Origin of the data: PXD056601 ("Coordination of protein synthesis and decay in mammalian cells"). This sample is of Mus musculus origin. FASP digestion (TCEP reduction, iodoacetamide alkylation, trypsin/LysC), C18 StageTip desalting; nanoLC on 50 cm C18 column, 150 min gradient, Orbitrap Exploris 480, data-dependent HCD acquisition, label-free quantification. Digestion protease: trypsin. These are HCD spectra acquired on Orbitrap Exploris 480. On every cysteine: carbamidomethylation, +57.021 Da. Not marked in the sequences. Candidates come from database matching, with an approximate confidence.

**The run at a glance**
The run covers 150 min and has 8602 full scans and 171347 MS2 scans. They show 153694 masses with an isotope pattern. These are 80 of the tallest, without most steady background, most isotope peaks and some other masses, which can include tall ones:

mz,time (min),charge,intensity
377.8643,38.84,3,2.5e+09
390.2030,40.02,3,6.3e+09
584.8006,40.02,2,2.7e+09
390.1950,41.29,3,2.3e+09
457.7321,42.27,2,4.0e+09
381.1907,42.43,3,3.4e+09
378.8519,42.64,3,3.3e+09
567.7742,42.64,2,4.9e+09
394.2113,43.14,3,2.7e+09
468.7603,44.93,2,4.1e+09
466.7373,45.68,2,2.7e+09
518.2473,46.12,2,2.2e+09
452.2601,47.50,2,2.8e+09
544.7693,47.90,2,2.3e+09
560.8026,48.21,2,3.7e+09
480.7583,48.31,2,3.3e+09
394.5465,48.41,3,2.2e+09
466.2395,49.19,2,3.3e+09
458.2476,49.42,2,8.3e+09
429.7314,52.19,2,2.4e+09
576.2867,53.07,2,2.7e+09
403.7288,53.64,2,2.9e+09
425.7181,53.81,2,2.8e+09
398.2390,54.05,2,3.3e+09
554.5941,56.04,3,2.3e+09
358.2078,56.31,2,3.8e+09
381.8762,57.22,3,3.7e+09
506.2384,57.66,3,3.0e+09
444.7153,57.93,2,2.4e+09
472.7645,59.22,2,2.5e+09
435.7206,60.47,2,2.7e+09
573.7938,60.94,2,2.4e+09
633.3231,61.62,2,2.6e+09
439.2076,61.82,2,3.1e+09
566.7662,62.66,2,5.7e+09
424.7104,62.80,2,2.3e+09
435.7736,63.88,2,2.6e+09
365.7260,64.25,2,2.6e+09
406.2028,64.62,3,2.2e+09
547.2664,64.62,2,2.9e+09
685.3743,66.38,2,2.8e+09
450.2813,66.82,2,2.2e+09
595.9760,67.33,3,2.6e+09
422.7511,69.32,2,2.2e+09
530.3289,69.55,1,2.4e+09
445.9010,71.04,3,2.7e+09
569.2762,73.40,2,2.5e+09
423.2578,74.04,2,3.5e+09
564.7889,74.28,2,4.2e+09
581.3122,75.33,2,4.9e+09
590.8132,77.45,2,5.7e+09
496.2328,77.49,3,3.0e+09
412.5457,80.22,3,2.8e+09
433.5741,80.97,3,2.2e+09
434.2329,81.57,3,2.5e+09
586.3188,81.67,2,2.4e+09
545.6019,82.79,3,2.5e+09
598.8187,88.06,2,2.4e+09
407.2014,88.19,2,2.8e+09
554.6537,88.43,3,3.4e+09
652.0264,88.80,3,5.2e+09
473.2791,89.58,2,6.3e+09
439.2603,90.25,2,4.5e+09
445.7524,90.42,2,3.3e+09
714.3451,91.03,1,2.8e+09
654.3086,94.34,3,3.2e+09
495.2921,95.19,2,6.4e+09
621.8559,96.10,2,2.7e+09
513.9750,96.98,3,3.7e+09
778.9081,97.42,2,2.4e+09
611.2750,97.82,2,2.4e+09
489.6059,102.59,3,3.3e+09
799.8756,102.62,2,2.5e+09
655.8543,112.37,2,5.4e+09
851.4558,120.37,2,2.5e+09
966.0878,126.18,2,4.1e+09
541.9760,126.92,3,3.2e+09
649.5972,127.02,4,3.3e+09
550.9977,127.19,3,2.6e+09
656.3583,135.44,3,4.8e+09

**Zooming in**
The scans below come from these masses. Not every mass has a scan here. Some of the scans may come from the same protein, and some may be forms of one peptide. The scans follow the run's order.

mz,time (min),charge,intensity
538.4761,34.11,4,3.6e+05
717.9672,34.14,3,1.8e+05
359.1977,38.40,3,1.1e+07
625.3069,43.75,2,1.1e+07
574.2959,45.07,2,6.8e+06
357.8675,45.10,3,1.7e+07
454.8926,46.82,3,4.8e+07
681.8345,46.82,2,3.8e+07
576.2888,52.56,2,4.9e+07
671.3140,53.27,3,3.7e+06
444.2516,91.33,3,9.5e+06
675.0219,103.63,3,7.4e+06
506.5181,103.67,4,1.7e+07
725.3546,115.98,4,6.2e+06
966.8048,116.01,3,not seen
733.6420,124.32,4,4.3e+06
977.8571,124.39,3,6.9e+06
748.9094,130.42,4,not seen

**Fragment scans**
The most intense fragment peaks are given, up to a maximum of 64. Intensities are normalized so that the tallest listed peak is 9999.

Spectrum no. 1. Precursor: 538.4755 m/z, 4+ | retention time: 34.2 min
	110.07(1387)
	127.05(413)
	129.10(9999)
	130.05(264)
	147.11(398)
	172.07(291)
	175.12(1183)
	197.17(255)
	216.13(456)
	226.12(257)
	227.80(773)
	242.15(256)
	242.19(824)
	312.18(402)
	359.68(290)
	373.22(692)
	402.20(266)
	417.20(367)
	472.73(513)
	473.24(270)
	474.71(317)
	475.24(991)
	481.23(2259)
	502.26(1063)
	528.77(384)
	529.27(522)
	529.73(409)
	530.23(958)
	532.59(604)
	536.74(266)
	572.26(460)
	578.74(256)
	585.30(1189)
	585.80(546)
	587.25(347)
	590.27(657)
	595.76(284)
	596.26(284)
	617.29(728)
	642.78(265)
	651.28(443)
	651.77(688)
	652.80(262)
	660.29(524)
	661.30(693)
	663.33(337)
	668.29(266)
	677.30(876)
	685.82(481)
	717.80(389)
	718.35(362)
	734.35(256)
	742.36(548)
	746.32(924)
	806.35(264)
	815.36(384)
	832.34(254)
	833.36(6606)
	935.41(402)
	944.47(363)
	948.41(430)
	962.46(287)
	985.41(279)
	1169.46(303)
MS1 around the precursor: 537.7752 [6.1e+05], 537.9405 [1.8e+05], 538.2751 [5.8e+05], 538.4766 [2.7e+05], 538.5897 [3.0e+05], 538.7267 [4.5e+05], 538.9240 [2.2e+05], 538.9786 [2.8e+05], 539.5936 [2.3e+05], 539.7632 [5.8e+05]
Explained peaks: 175.12 (y1); 312.18 (y2); 475.24 (y3); 590.27 (y4); 359.68 (y5²⁺); 417.20 (y6²⁺); 948.41 (y7); 474.71 (y7²⁺); 595.76 (y9²⁺); 717.80 (y11²⁺); 746.32 (y12²⁺); 216.13 (b2); 402.20 (b4); 660.29 (b6); 832.34 (b8); 572.26 (y4-H2O); 529.73 (y8-H2O²⁺); 530.23 (y8-NH3²⁺); 587.25 (y9-NH3²⁺); 651.28 (y10-H2O²⁺); 651.77 (y10-NH3²⁺); 110.07 (H immonium); 596.26 (y9²⁺ isotope)
First choice: SKADEEGDENQDDKDYHR 99%
Apparently also in the isolation window: LKSEDEPTR/2 at m/z 537.77, with 242.19 (b2); 373.22 (y3); 502.26 (y4); 617.29 (y5); 833.36 (y7)

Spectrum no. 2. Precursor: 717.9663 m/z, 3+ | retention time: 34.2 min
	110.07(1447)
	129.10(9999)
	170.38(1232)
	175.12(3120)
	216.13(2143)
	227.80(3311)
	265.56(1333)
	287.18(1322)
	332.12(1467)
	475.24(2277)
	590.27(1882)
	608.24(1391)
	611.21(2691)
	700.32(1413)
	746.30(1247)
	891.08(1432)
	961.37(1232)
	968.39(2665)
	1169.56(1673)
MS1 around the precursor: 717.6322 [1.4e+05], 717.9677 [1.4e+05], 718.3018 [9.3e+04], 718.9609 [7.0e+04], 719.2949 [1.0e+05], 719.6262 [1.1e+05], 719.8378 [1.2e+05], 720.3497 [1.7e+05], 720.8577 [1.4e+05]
Explained peaks: 175.12 (y1); 475.24 (y3); 590.27 (y4); 746.30 (y12²⁺); 968.39 (y16²⁺); 216.13 (b2); 961.37 (b9); 110.07 (H immonium)
First choice: SKADEEGDENQDDKDYHR with an M+1 precursor 90%

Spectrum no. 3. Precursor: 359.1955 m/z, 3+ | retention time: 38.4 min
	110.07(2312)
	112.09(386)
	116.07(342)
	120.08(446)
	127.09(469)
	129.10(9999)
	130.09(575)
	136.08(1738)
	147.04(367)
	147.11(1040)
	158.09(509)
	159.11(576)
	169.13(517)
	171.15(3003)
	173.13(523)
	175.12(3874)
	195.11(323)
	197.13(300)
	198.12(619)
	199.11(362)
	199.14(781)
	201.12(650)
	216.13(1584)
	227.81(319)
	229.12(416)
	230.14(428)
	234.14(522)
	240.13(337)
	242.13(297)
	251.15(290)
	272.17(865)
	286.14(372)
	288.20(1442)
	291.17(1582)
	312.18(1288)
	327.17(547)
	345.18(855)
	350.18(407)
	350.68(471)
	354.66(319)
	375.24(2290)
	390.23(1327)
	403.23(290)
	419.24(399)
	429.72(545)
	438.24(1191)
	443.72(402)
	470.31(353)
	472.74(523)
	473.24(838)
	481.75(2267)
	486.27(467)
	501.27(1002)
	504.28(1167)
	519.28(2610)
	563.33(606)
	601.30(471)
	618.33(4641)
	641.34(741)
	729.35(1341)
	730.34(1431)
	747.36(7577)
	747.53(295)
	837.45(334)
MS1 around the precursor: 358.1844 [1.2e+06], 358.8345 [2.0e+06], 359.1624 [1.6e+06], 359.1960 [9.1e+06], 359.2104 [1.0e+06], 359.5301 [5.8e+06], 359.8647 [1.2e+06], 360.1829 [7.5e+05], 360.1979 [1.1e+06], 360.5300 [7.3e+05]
Explained peaks: 175.12 (y1); 288.20 (y2); 375.24 (y3); 504.28 (y4); 747.36 (y6); 438.24 (y7²⁺); 481.75 (y8²⁺); 201.12 (b2); 158.09 (y1-NH3); 486.27 (y4-H2O); 601.30 (y5-NH3); 729.35 (y6-H2O); 730.34 (y6-NH3); 429.72 (y7-NH3²⁺); 472.74 (y8-H2O²⁺); 473.24 (y8-NH3²⁺); 173.13 (a2); 198.12 (internal SK-H2O); 216.13 (internal SK); 327.17 (internal SKE-H2O); 345.18 (internal SKE); 112.09 (R-NH3 immonium)
First choice: LSKENESLR 99%

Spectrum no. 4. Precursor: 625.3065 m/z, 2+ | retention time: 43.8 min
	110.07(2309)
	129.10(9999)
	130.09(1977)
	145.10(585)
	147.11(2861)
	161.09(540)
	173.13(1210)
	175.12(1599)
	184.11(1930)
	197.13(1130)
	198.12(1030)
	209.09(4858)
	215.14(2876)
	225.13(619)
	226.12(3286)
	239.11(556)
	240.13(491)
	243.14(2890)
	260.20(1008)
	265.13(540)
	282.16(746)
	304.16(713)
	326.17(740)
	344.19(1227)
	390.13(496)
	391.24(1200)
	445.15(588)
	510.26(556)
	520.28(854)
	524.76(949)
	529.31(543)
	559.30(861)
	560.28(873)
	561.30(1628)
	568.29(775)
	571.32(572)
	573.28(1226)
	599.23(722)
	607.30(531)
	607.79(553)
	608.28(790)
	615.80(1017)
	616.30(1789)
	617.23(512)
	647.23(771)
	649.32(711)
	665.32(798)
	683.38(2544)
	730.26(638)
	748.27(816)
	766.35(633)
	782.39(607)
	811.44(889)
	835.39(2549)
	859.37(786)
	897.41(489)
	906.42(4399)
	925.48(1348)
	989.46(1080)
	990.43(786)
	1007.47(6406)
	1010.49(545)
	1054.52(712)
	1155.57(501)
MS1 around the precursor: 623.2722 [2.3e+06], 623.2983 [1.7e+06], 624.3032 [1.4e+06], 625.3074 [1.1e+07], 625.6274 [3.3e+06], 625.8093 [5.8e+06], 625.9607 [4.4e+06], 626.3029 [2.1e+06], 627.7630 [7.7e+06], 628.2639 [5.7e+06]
Explained peaks: 147.11 (y1); 260.20 (y2); 391.24 (y3); 520.28 (y4); 649.32 (y5); 835.39 (y7); 906.42 (y8); 1007.47 (y9); 568.29 (y10²⁺); 243.14 (b2); 344.19 (b3); 859.37 (b8); 129.10 (y1-H2O); 130.09 (y1-NH3); 989.46 (y9-H2O); 226.12 (b2-NH3); 616.30 (prec-H2O²⁺); 390.13 (internal EEM); 445.15 (internal GEEE)
First choice: NKTAGEEEMIK 99%
Apparently also in the isolation window: ELTSDSSTENQGPPREK/3 at m/z 625.63, with 683.38 (y6); 811.44 (y7); 925.48 (y8); 1054.52 (y9); 1155.57 (y10)

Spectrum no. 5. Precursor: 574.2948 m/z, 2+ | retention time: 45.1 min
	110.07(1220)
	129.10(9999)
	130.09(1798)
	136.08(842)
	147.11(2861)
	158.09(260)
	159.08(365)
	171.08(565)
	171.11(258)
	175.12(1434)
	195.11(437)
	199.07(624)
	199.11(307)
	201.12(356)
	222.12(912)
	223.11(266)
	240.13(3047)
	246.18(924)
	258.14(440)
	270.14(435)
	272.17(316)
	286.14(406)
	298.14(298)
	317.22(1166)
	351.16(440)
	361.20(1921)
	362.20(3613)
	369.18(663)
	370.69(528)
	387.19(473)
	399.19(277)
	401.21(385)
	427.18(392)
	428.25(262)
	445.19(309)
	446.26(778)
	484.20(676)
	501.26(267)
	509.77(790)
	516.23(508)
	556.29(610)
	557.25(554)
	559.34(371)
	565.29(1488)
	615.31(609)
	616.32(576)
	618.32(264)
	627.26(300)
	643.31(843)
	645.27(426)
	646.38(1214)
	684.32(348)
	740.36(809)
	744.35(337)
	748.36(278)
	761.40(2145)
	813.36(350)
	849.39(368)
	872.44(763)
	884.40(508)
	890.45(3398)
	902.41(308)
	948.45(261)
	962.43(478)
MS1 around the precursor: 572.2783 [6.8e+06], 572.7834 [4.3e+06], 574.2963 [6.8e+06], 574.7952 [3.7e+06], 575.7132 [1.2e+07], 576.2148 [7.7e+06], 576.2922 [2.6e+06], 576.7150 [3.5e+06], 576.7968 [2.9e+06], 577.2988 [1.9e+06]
Explained peaks: 147.11 (y1); 246.18 (y2); 317.22 (y3); 446.26 (y4); 559.34 (y5); 646.38 (y6); 761.40 (y7); 890.45 (y8); 509.77 (y9²⁺); 258.14 (b2); 387.19 (b3); 902.41 (b8); 129.10 (y1-H2O); 130.09 (y1-NH3); 428.25 (y4-H2O); 872.44 (y8-H2O); 501.26 (y9-NH3²⁺); 240.13 (b2-H2O); 369.18 (b3-H2O); 484.20 (b4-H2O); 684.32 (b6-H2O); 813.36 (b7-H2O); 884.40 (b8-H2O); 565.29 (prec-H2O²⁺); 171.11 (internal AV); 201.12 (internal SL); 445.19 (internal EDSL)
First choice: EKEDSLEAVK 99%

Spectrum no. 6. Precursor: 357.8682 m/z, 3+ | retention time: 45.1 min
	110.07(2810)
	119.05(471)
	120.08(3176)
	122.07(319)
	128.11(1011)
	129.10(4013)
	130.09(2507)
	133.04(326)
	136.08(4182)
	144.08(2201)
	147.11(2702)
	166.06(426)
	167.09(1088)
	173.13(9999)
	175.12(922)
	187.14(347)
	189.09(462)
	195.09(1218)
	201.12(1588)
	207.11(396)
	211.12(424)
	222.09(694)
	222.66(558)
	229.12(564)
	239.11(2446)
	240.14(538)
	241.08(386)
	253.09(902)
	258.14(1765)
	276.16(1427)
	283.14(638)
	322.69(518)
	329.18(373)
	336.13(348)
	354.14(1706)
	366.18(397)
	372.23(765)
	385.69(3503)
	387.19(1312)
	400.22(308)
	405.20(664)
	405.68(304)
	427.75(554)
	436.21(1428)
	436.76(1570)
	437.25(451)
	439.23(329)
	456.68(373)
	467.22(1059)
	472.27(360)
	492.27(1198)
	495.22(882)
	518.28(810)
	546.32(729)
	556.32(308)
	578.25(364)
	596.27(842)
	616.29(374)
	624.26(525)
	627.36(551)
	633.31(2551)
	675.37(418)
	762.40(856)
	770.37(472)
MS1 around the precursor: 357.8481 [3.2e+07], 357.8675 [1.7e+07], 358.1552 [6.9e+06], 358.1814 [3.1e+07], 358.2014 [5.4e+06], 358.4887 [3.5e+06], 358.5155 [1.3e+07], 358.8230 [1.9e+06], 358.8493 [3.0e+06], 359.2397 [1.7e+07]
Explained peaks: 175.12 (y1); 222.66 (y3²⁺); 322.69 (y5²⁺); 372.23 (y6²⁺); 436.76 (y7²⁺); 556.32 (y4-NH3); 627.36 (y5-NH3); 427.75 (y7-H2O²⁺); 492.27 (y8-NH3²⁺)
First choice: AQEVAELRR 90%

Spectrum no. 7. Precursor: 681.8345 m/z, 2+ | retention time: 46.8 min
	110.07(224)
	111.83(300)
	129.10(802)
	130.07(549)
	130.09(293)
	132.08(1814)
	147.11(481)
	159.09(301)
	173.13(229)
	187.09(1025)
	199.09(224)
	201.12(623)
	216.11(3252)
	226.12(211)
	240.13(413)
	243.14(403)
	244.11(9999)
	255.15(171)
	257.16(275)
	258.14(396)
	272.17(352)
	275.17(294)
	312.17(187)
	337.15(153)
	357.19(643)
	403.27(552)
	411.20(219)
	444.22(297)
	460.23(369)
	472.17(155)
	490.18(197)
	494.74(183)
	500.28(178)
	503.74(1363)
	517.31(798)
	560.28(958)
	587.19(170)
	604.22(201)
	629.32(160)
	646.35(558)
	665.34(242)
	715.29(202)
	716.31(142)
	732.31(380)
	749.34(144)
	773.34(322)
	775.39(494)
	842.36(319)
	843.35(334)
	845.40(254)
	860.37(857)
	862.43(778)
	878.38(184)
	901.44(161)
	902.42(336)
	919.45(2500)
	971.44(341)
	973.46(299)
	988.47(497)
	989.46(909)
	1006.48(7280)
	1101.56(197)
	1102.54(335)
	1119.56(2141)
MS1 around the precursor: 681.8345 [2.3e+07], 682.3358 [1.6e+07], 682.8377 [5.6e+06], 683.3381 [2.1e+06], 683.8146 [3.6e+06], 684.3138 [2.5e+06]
Explained peaks: 147.11 (y1); 275.17 (y2); 403.27 (y3); 517.31 (y4); 646.35 (y5); 775.39 (y6); 862.43 (y7); 919.45 (y8); 460.23 (y8²⁺); 1006.48 (y9); 503.74 (y9²⁺); 1119.56 (y10); 560.28 (y10²⁺); 244.11 (b2); 357.19 (b3); 444.22 (b4); 129.10 (y1-H2O); 130.09 (y1-NH3); 257.16 (y2-H2O); 258.14 (y2-NH3); 500.28 (y4-NH3); 629.32 (y5-NH3); 845.40 (y7-NH3); 901.44 (y8-H2O); 902.42 (y8-NH3); 988.47 (y9-H2O); 989.46 (y9-NH3); 494.74 (y9-H2O²⁺); 1101.56 (y10-H2O); 1102.54 (y10-NH3); 216.11 (a2); 173.13 (internal IS-CO); 201.12 (internal IS); 243.14 (internal NK); 159.09 (W immonium)
First choice: GWISGSEENKQK 99%

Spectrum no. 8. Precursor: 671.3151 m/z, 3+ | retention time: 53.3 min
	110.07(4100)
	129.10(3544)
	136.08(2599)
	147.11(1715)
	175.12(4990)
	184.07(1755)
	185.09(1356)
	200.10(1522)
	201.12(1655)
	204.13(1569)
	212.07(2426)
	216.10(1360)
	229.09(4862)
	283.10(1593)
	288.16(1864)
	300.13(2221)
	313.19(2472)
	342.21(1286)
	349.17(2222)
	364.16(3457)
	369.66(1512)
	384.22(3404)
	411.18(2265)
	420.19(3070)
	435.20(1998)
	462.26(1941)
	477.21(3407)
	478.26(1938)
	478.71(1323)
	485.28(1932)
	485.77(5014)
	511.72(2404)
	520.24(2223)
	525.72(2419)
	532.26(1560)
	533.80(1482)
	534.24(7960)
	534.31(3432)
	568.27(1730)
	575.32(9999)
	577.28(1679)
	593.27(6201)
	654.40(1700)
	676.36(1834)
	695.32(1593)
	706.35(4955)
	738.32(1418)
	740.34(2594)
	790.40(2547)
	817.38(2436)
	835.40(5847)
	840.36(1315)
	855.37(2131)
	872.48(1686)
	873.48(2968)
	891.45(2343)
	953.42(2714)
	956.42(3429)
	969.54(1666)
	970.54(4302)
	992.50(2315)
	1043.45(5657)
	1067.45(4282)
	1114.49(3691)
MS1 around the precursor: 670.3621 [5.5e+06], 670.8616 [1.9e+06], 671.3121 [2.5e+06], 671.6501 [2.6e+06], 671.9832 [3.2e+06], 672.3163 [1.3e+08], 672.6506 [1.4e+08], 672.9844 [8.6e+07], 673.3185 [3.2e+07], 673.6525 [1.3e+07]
Explained peaks: 175.12 (y1); 478.26 (y4); 575.32 (y5); 288.16 (y5²⁺); 676.36 (y6); 790.40 (y7); 891.45 (y8); 992.50 (y9); 738.32 (b6-H2O); 369.66 (b6-H2O²⁺); 840.36 (b7-NH3); 420.19 (b7-H2O²⁺); 110.07 (H immonium); 136.08 (Y immonium)
First choice: QPETYHTYTTNTPTTTR 90%
Apparently also in the isolation window: NNASTDYDLSDK/2 at m/z 671.79, with 147.11 (y1); 229.09 (b2); 300.13 (b3); 349.17 (y3); 462.26 (y4); 577.28 (y5); 740.34 (y6); 855.37 (y7); 956.42 (y8); 1043.45 (y9); 1114.49 (y10)

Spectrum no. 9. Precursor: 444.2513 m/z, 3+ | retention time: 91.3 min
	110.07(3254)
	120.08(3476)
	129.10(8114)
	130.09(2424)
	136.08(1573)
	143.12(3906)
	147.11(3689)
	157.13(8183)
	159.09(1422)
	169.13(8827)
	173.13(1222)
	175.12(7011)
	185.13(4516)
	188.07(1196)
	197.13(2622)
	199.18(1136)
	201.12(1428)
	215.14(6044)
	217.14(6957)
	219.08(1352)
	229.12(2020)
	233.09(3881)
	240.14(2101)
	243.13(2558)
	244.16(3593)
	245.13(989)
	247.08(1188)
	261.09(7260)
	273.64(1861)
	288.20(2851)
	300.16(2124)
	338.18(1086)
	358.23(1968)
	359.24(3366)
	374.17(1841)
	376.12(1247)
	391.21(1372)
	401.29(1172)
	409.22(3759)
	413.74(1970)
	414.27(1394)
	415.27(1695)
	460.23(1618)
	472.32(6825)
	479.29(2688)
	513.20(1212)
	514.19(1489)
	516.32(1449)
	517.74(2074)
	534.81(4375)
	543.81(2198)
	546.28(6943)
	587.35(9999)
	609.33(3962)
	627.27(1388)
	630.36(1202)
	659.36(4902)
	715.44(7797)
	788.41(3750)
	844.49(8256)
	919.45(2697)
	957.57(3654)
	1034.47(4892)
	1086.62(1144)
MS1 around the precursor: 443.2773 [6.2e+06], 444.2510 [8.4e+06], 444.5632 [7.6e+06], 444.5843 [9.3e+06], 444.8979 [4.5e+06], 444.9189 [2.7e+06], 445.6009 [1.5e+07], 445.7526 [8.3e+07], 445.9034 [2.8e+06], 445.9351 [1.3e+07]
Explained peaks: 175.12 (y1); 288.20 (y2); 359.24 (y3); 472.32 (y4); 587.35 (y5); 715.44 (y6); 358.23 (y6²⁺); 844.49 (y7); 957.57 (y8); 479.29 (y8²⁺); 1086.62 (y9); 543.81 (y9²⁺); 609.33 (y10²⁺); 245.13 (b2); 374.17 (b3); 413.74 (y7-H2O²⁺); 534.81 (y9-H2O²⁺); 217.14 (a2); 300.16 (internal DLA)
First choice: IMELEKDLALR 99%
Apparently also in the isolation window: LALDMEIHAYR/3 at m/z 444.56, with 185.13 (b2); 338.18 (y2); 409.22 (y3); 546.28 (y4); 659.36 (y5); 788.41 (y6); 919.45 (y7); 1034.47 (y8)

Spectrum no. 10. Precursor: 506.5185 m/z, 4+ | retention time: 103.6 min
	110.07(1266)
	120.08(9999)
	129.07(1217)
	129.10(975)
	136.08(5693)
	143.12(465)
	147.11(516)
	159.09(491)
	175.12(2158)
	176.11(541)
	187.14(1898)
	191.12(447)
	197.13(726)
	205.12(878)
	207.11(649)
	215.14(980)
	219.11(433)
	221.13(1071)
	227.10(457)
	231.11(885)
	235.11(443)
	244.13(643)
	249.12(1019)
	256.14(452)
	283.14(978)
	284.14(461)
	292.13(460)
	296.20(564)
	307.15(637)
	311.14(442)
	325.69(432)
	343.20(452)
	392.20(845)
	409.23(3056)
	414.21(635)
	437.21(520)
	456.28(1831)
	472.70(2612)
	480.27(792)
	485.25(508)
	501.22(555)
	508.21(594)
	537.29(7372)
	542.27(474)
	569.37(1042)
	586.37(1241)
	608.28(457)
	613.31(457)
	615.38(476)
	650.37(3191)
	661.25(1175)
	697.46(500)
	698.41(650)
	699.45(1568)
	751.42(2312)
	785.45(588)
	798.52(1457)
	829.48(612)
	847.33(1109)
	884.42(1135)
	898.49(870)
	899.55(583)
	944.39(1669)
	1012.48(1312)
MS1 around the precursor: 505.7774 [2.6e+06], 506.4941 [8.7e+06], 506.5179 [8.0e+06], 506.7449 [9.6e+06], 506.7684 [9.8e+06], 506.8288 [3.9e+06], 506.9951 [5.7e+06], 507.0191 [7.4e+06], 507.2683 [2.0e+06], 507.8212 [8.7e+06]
Explained peaks: 175.12 (y1); 409.23 (y3); 205.12 (y3²⁺); 480.27 (y4); 537.29 (y5); 650.37 (y6); 325.69 (y6²⁺); 751.42 (y7); 898.49 (y8); 129.07 (b2); 292.13 (b3); 542.27 (b5); 613.31 (b6); 1012.48 (b10); 392.20 (y3-NH3); 187.14 (internal TL-CO); 197.13 (internal TL-H2O); 215.14 (internal TL); 221.13 (internal FT-CO); 231.11 (internal FT-H2O); 249.12 (internal FT); 414.21 (internal YIH); 437.21 (internal HALD); 485.25 (internal AYIH); 110.07 (H immonium); 120.08 (F immonium); 136.08 (Y immonium)
First choice: GAYIHALDNGLFTLGAPHR 99%
Apparently also in the isolation window: KDVLIEFYAPWCGHCK/4 at m/z 506.49, with 147.11 (y1); 244.13 (b2); 307.15 (y2); 343.20 (b3); 456.28 (b4); 501.22 (y4); 569.37 (b5); 661.25 (y5); 698.41 (b6); 847.33 (y6); 944.39 (y7)

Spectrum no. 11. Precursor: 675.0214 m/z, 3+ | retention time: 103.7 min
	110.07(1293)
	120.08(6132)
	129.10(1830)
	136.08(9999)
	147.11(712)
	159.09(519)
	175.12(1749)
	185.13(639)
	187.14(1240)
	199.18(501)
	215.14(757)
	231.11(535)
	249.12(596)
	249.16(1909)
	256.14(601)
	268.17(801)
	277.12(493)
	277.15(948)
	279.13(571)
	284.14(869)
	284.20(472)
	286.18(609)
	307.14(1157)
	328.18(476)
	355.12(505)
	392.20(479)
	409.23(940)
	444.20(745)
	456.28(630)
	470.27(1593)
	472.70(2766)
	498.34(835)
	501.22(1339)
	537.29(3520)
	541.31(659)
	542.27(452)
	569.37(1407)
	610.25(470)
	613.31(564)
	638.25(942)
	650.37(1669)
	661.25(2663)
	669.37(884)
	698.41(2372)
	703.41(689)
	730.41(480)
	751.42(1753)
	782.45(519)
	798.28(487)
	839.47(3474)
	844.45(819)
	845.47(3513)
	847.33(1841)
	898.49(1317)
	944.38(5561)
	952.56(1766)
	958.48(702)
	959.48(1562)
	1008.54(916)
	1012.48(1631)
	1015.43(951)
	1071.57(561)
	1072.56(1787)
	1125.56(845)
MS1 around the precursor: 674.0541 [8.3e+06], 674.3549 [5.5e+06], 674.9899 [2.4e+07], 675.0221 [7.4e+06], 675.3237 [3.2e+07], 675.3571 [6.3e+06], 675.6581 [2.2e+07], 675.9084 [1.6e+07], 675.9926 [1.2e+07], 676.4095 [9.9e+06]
Same neutral mass as scan 10, at another charge and at about the same time. Shared peaks include scan 10's b6, b10, y1, y3, y5, y6, y7 and y8.
Explained peaks: 175.12 (y1); 409.23 (y3); 537.29 (y5); 650.37 (y6); 751.42 (y7); 898.49 (y8); 542.27 (b5); 613.31 (b6); 1012.48 (b10); 1125.56 (b11); 392.20 (y3-NH3); 110.07 (H immonium); 120.08 (F immonium); 136.08 (Y immonium)
First choice: GAYIHALDNGLFTLGAPHR 99%
Apparently also in the isolation window: KDVLIEFYAPWCGHCK/3 at m/z 674.99, with 147.11 (y1); 307.14 (y2); 444.20 (y3); 456.28 (b4); 501.22 (y4); 661.25 (y5); 698.41 (b6); 845.47 (b7); 944.38 (y7); 1008.54 (b8); 1015.43 (y8)

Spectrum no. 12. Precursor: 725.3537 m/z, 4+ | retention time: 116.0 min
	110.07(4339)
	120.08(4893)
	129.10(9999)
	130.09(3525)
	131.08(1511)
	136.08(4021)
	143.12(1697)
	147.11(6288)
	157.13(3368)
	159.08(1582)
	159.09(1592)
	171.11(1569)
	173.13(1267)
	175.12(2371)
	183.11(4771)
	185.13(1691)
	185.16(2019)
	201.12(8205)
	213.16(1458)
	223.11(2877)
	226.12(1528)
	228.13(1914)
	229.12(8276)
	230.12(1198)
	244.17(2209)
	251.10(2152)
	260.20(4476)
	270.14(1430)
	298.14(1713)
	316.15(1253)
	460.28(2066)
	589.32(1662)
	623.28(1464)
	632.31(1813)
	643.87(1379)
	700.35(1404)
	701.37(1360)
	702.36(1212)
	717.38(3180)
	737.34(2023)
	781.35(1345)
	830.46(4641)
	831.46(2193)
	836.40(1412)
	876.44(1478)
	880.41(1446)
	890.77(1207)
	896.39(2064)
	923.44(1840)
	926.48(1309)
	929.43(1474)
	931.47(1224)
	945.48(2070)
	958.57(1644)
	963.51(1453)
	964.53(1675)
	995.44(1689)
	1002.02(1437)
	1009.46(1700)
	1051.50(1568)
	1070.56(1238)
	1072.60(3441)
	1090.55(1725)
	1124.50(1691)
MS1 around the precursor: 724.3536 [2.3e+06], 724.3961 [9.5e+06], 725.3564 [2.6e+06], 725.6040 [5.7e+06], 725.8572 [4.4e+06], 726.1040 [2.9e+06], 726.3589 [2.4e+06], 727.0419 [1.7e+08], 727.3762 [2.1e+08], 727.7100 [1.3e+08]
Explained peaks: 147.11 (y1); 260.20 (y2); 460.28 (y4); 589.32 (y5); 717.38 (y6); 830.46 (y7); 1072.60 (y9); 643.87 (y11²⁺); 701.37 (y12²⁺); 945.48 (y16²⁺); 1002.02 (y17²⁺); 1070.56 (y18²⁺); 890.77 (y23³⁺); 229.12 (b2); 316.15 (b3); 1009.46 (b9); 880.41 (b23³⁺); 129.10 (y1-H2O); 130.09 (y1-NH3); 700.35 (y6-NH3); 298.14 (b3-H2O); 201.12 (a2); 131.08 (internal SA-CO); 159.08 (internal SA); 185.16 (internal LV-CO); 213.16 (internal LV); 228.13 (internal LN); 110.07 (H immonium)
First choice: LDSAEDQHLVEMEDTLNKLQEAEIK 99%

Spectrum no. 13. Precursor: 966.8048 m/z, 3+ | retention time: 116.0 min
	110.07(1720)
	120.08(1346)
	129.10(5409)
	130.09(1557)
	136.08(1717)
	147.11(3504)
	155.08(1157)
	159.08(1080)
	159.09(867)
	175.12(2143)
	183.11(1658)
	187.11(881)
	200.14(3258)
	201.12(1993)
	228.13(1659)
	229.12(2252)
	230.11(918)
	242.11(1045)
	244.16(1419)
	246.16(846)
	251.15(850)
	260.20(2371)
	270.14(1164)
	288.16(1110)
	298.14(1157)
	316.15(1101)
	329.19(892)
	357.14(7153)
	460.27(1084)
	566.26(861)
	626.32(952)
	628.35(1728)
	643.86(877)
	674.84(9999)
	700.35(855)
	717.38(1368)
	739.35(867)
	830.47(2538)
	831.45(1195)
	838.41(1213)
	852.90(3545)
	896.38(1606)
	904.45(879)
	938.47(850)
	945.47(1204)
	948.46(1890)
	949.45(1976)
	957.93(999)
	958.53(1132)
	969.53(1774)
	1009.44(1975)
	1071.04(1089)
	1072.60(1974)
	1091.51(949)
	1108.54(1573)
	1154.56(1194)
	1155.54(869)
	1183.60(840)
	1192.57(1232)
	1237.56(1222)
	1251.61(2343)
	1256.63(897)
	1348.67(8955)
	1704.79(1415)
The same neutral mass as scan 12, at another charge and at about the same time. The peaks in common include that scan's y1, y2, y4, y6, y7, y9, y11²⁺ and y16²⁺.
Explained peaks: 147.11 (y1); 260.20 (y2); 460.27 (y4); 717.38 (y6); 830.47 (y7); 1072.60 (y9); 643.86 (y11²⁺); 945.47 (y16²⁺); 1256.63 (y21²⁺); 229.12 (b2); 316.15 (b3); 896.38 (b8); 1009.44 (b9); 1108.54 (b10); 1237.56 (b11); 1091.51 (b19²⁺); 1155.54 (b20²⁺); 129.10 (y1-H2O); 130.09 (y1-NH3); 700.35 (y6-NH3); 1183.60 (y20-NH3²⁺); 298.14 (b3-H2O); 201.12 (a2); 288.16 (a3); 110.07 (H immonium)
First choice: LDSAEDQHLVEMEDTLNKLQEAEIK 99%

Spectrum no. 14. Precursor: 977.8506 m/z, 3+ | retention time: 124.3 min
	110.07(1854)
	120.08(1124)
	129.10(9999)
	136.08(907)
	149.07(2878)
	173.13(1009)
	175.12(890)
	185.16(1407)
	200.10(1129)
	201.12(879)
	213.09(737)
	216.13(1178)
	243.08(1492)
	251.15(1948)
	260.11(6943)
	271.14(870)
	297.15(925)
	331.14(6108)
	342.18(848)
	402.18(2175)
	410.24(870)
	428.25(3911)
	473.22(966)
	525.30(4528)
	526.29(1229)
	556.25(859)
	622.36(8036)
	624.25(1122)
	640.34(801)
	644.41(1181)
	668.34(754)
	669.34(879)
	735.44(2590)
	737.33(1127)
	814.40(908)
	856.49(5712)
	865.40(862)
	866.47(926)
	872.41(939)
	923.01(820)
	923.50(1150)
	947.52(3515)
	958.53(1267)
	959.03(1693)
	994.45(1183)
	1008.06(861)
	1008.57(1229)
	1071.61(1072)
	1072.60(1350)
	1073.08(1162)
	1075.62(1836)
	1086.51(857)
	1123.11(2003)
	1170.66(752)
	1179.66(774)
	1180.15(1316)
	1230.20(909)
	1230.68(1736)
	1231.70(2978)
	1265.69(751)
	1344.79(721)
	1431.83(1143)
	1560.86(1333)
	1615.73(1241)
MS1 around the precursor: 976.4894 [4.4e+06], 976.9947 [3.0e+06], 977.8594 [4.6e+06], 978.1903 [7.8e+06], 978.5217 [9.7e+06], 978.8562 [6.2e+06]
Explained peaks: 428.25 (y4); 525.30 (y5); 622.36 (y6); 735.44 (y7); 947.52 (y9); 1075.62 (y10); 1231.70 (y12); 1344.79 (y13); 1431.83 (y14); 1560.86 (y15); 923.01 (y18²⁺); 958.53 (y19²⁺); 1008.06 (y20²⁺); 1123.11 (y22²⁺); 1179.66 (y23²⁺); 1265.69 (y25²⁺); 260.11 (b2); 331.14 (b3); 402.18 (b4); 473.22 (b5); 129.10 (y1-H2O); 216.13 (y2-H2O); 410.24 (y4-H2O); 243.08 (b2-NH3); 669.34 (b7-H2O); 173.13 (internal SL-CO); 200.10 (internal QA); 201.12 (internal SL); 213.09 (internal PD); 271.14 (internal QAA); 342.18 (internal QAAA); 923.50 (y18²⁺ isotope); 959.03 (y19²⁺ isotope); 1008.57 (y20²⁺ isotope); 1180.15 (y23²⁺ isotope)
First choice: MQAAATLTEVANGIESLGVKPDLPPPPSK 99%

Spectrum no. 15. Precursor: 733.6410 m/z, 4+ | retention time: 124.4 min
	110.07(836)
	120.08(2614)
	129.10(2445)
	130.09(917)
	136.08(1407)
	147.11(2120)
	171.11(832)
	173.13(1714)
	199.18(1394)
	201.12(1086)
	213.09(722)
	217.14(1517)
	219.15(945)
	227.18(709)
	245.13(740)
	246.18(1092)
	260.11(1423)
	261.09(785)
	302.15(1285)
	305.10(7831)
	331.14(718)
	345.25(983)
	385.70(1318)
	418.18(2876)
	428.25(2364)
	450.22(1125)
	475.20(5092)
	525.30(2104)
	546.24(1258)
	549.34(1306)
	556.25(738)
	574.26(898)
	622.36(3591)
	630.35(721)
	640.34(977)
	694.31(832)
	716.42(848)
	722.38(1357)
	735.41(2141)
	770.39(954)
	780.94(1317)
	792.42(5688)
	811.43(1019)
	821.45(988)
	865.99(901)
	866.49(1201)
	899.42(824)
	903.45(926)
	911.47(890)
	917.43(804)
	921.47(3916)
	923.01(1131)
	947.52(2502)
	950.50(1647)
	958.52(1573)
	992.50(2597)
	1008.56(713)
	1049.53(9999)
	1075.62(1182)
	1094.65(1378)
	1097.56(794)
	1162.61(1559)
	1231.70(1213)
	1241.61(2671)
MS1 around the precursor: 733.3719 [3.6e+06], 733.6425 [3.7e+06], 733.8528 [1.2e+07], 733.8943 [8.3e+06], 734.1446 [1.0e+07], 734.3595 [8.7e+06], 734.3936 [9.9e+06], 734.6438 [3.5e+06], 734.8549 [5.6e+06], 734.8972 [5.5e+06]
The same neutral mass as scan 14, in a different charge state and at about the same time. Shared peaks include that scan's y4, y5, y6, y9, y10, y12, y18²⁺ and y19²⁺.
Explained peaks: 147.11 (y1); 428.25 (y4); 525.30 (y5); 622.36 (y6); 947.52 (y9); 1075.62 (y10); 1231.70 (y12); 716.42 (y14²⁺); 780.94 (y15²⁺); 865.99 (y17²⁺); 923.01 (y18²⁺); 958.52 (y19²⁺); 260.11 (b2); 331.14 (b3); 574.26 (b6); 917.43 (b9); 129.10 (y1-H2O); 130.09 (y1-NH3); 556.25 (b6-H2O); 770.39 (b8-H2O); 899.42 (b9-H2O); 866.49 (y17²⁺ isotope)
First choice: MQAAATLTEVANGIESLGVKPDLPPPPSK 99%
Apparently also in the isolation window: LLGSFEVFITDAR/2 at m/z 734.39, with 227.18 (b2); 722.38 (y6); 821.45 (y7); 1097.56 (y9); 1241.61 (y11)

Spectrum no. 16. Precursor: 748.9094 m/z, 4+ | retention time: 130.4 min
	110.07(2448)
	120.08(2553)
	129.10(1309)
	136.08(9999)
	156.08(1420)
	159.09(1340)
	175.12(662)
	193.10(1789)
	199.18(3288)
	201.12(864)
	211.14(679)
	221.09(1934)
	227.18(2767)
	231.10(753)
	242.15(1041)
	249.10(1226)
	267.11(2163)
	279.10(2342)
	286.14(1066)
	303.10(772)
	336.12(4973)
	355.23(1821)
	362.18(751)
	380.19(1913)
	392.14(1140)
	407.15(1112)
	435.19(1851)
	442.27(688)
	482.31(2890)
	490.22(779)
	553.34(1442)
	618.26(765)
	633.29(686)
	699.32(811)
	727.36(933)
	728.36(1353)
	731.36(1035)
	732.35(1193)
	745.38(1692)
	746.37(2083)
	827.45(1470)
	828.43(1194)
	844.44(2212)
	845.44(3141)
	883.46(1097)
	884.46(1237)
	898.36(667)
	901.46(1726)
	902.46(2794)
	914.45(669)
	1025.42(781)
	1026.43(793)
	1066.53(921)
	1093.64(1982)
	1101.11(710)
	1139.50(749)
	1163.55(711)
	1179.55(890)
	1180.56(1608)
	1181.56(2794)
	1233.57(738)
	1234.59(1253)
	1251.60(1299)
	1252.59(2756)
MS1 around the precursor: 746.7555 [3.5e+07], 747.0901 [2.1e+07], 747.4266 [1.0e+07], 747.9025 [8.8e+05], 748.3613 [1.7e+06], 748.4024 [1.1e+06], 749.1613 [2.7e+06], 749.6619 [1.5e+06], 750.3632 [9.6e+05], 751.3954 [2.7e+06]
Explained peaks: 175.12 (y1); 482.31 (y4); 553.34 (y5); 1093.64 (y11); 286.14 (b3); 159.09 (W immonium)
First choice: LGDLWTLDIETLTWNKPSLSGVAPLPR 60%; anything else 40%

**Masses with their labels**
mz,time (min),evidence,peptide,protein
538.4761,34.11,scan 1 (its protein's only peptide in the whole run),SKADEEGDENQDDKDYHR,Pcgf5 (rests on one peptide)
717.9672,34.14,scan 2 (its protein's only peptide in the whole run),SKADEEGDENQDDKDYHR with an M+1 precursor,Pcgf5 (rests on one peptide)
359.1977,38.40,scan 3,LSKENESLR,Clip1
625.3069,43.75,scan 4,NKTAGEEEMIK,Frg1
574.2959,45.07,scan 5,EKEDSLEAVK,Clip1
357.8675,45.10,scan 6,AQEVAELRR,Clip1
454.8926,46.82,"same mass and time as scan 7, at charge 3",GWISGSEENKQK,Myof
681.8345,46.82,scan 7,GWISGSEENKQK,Myof
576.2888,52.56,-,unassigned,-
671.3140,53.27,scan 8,QPETYHTYTTNTPTTTR,Hcfc1
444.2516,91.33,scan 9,IMELEKDLALR,Clip1
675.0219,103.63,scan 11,GAYIHALDNGLFTLGAPHR,Frg1
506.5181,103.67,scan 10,GAYIHALDNGLFTLGAPHR,Frg1
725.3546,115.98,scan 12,LDSAEDQHLVEMEDTLNKLQEAEIK,Clip1
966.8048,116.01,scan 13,LDSAEDQHLVEMEDTLNKLQEAEIK,Clip1
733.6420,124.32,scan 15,MQAAATLTEVANGIESLGVKPDLPPPPSK,Hcfc1
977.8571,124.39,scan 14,MQAAATLTEVANGIESLGVKPDLPPPPSK,Hcfc1
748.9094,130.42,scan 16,LGDLWTLDIETLTWNKPSLSGVAPLPR (uncertain),"Hcfc1, if the peptide is right"

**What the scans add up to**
- Scans 3, 5, 6, 9, 12 and 13: 5 peptides of CAP-Gly domain-containing linker protein 1 (Clip1, Q922J3). These scans cover residues 465-484, 551-559, 658-667 and 670-694 of its 1391 residues.
- Scans 4, 10 and 11: 2 peptides of Protein FRG1 (Frg1, P97376). These scans cover residues 67-85 and 169-179 of its 258 residues.
- Scans 8, 14 and 15: 2 peptides of Host cell factor 1 (Hcfc1, Q61191). These scans cover residues 1232-1248 and 1785-1813 of its 2045 residues. Scan 16 may belong here too.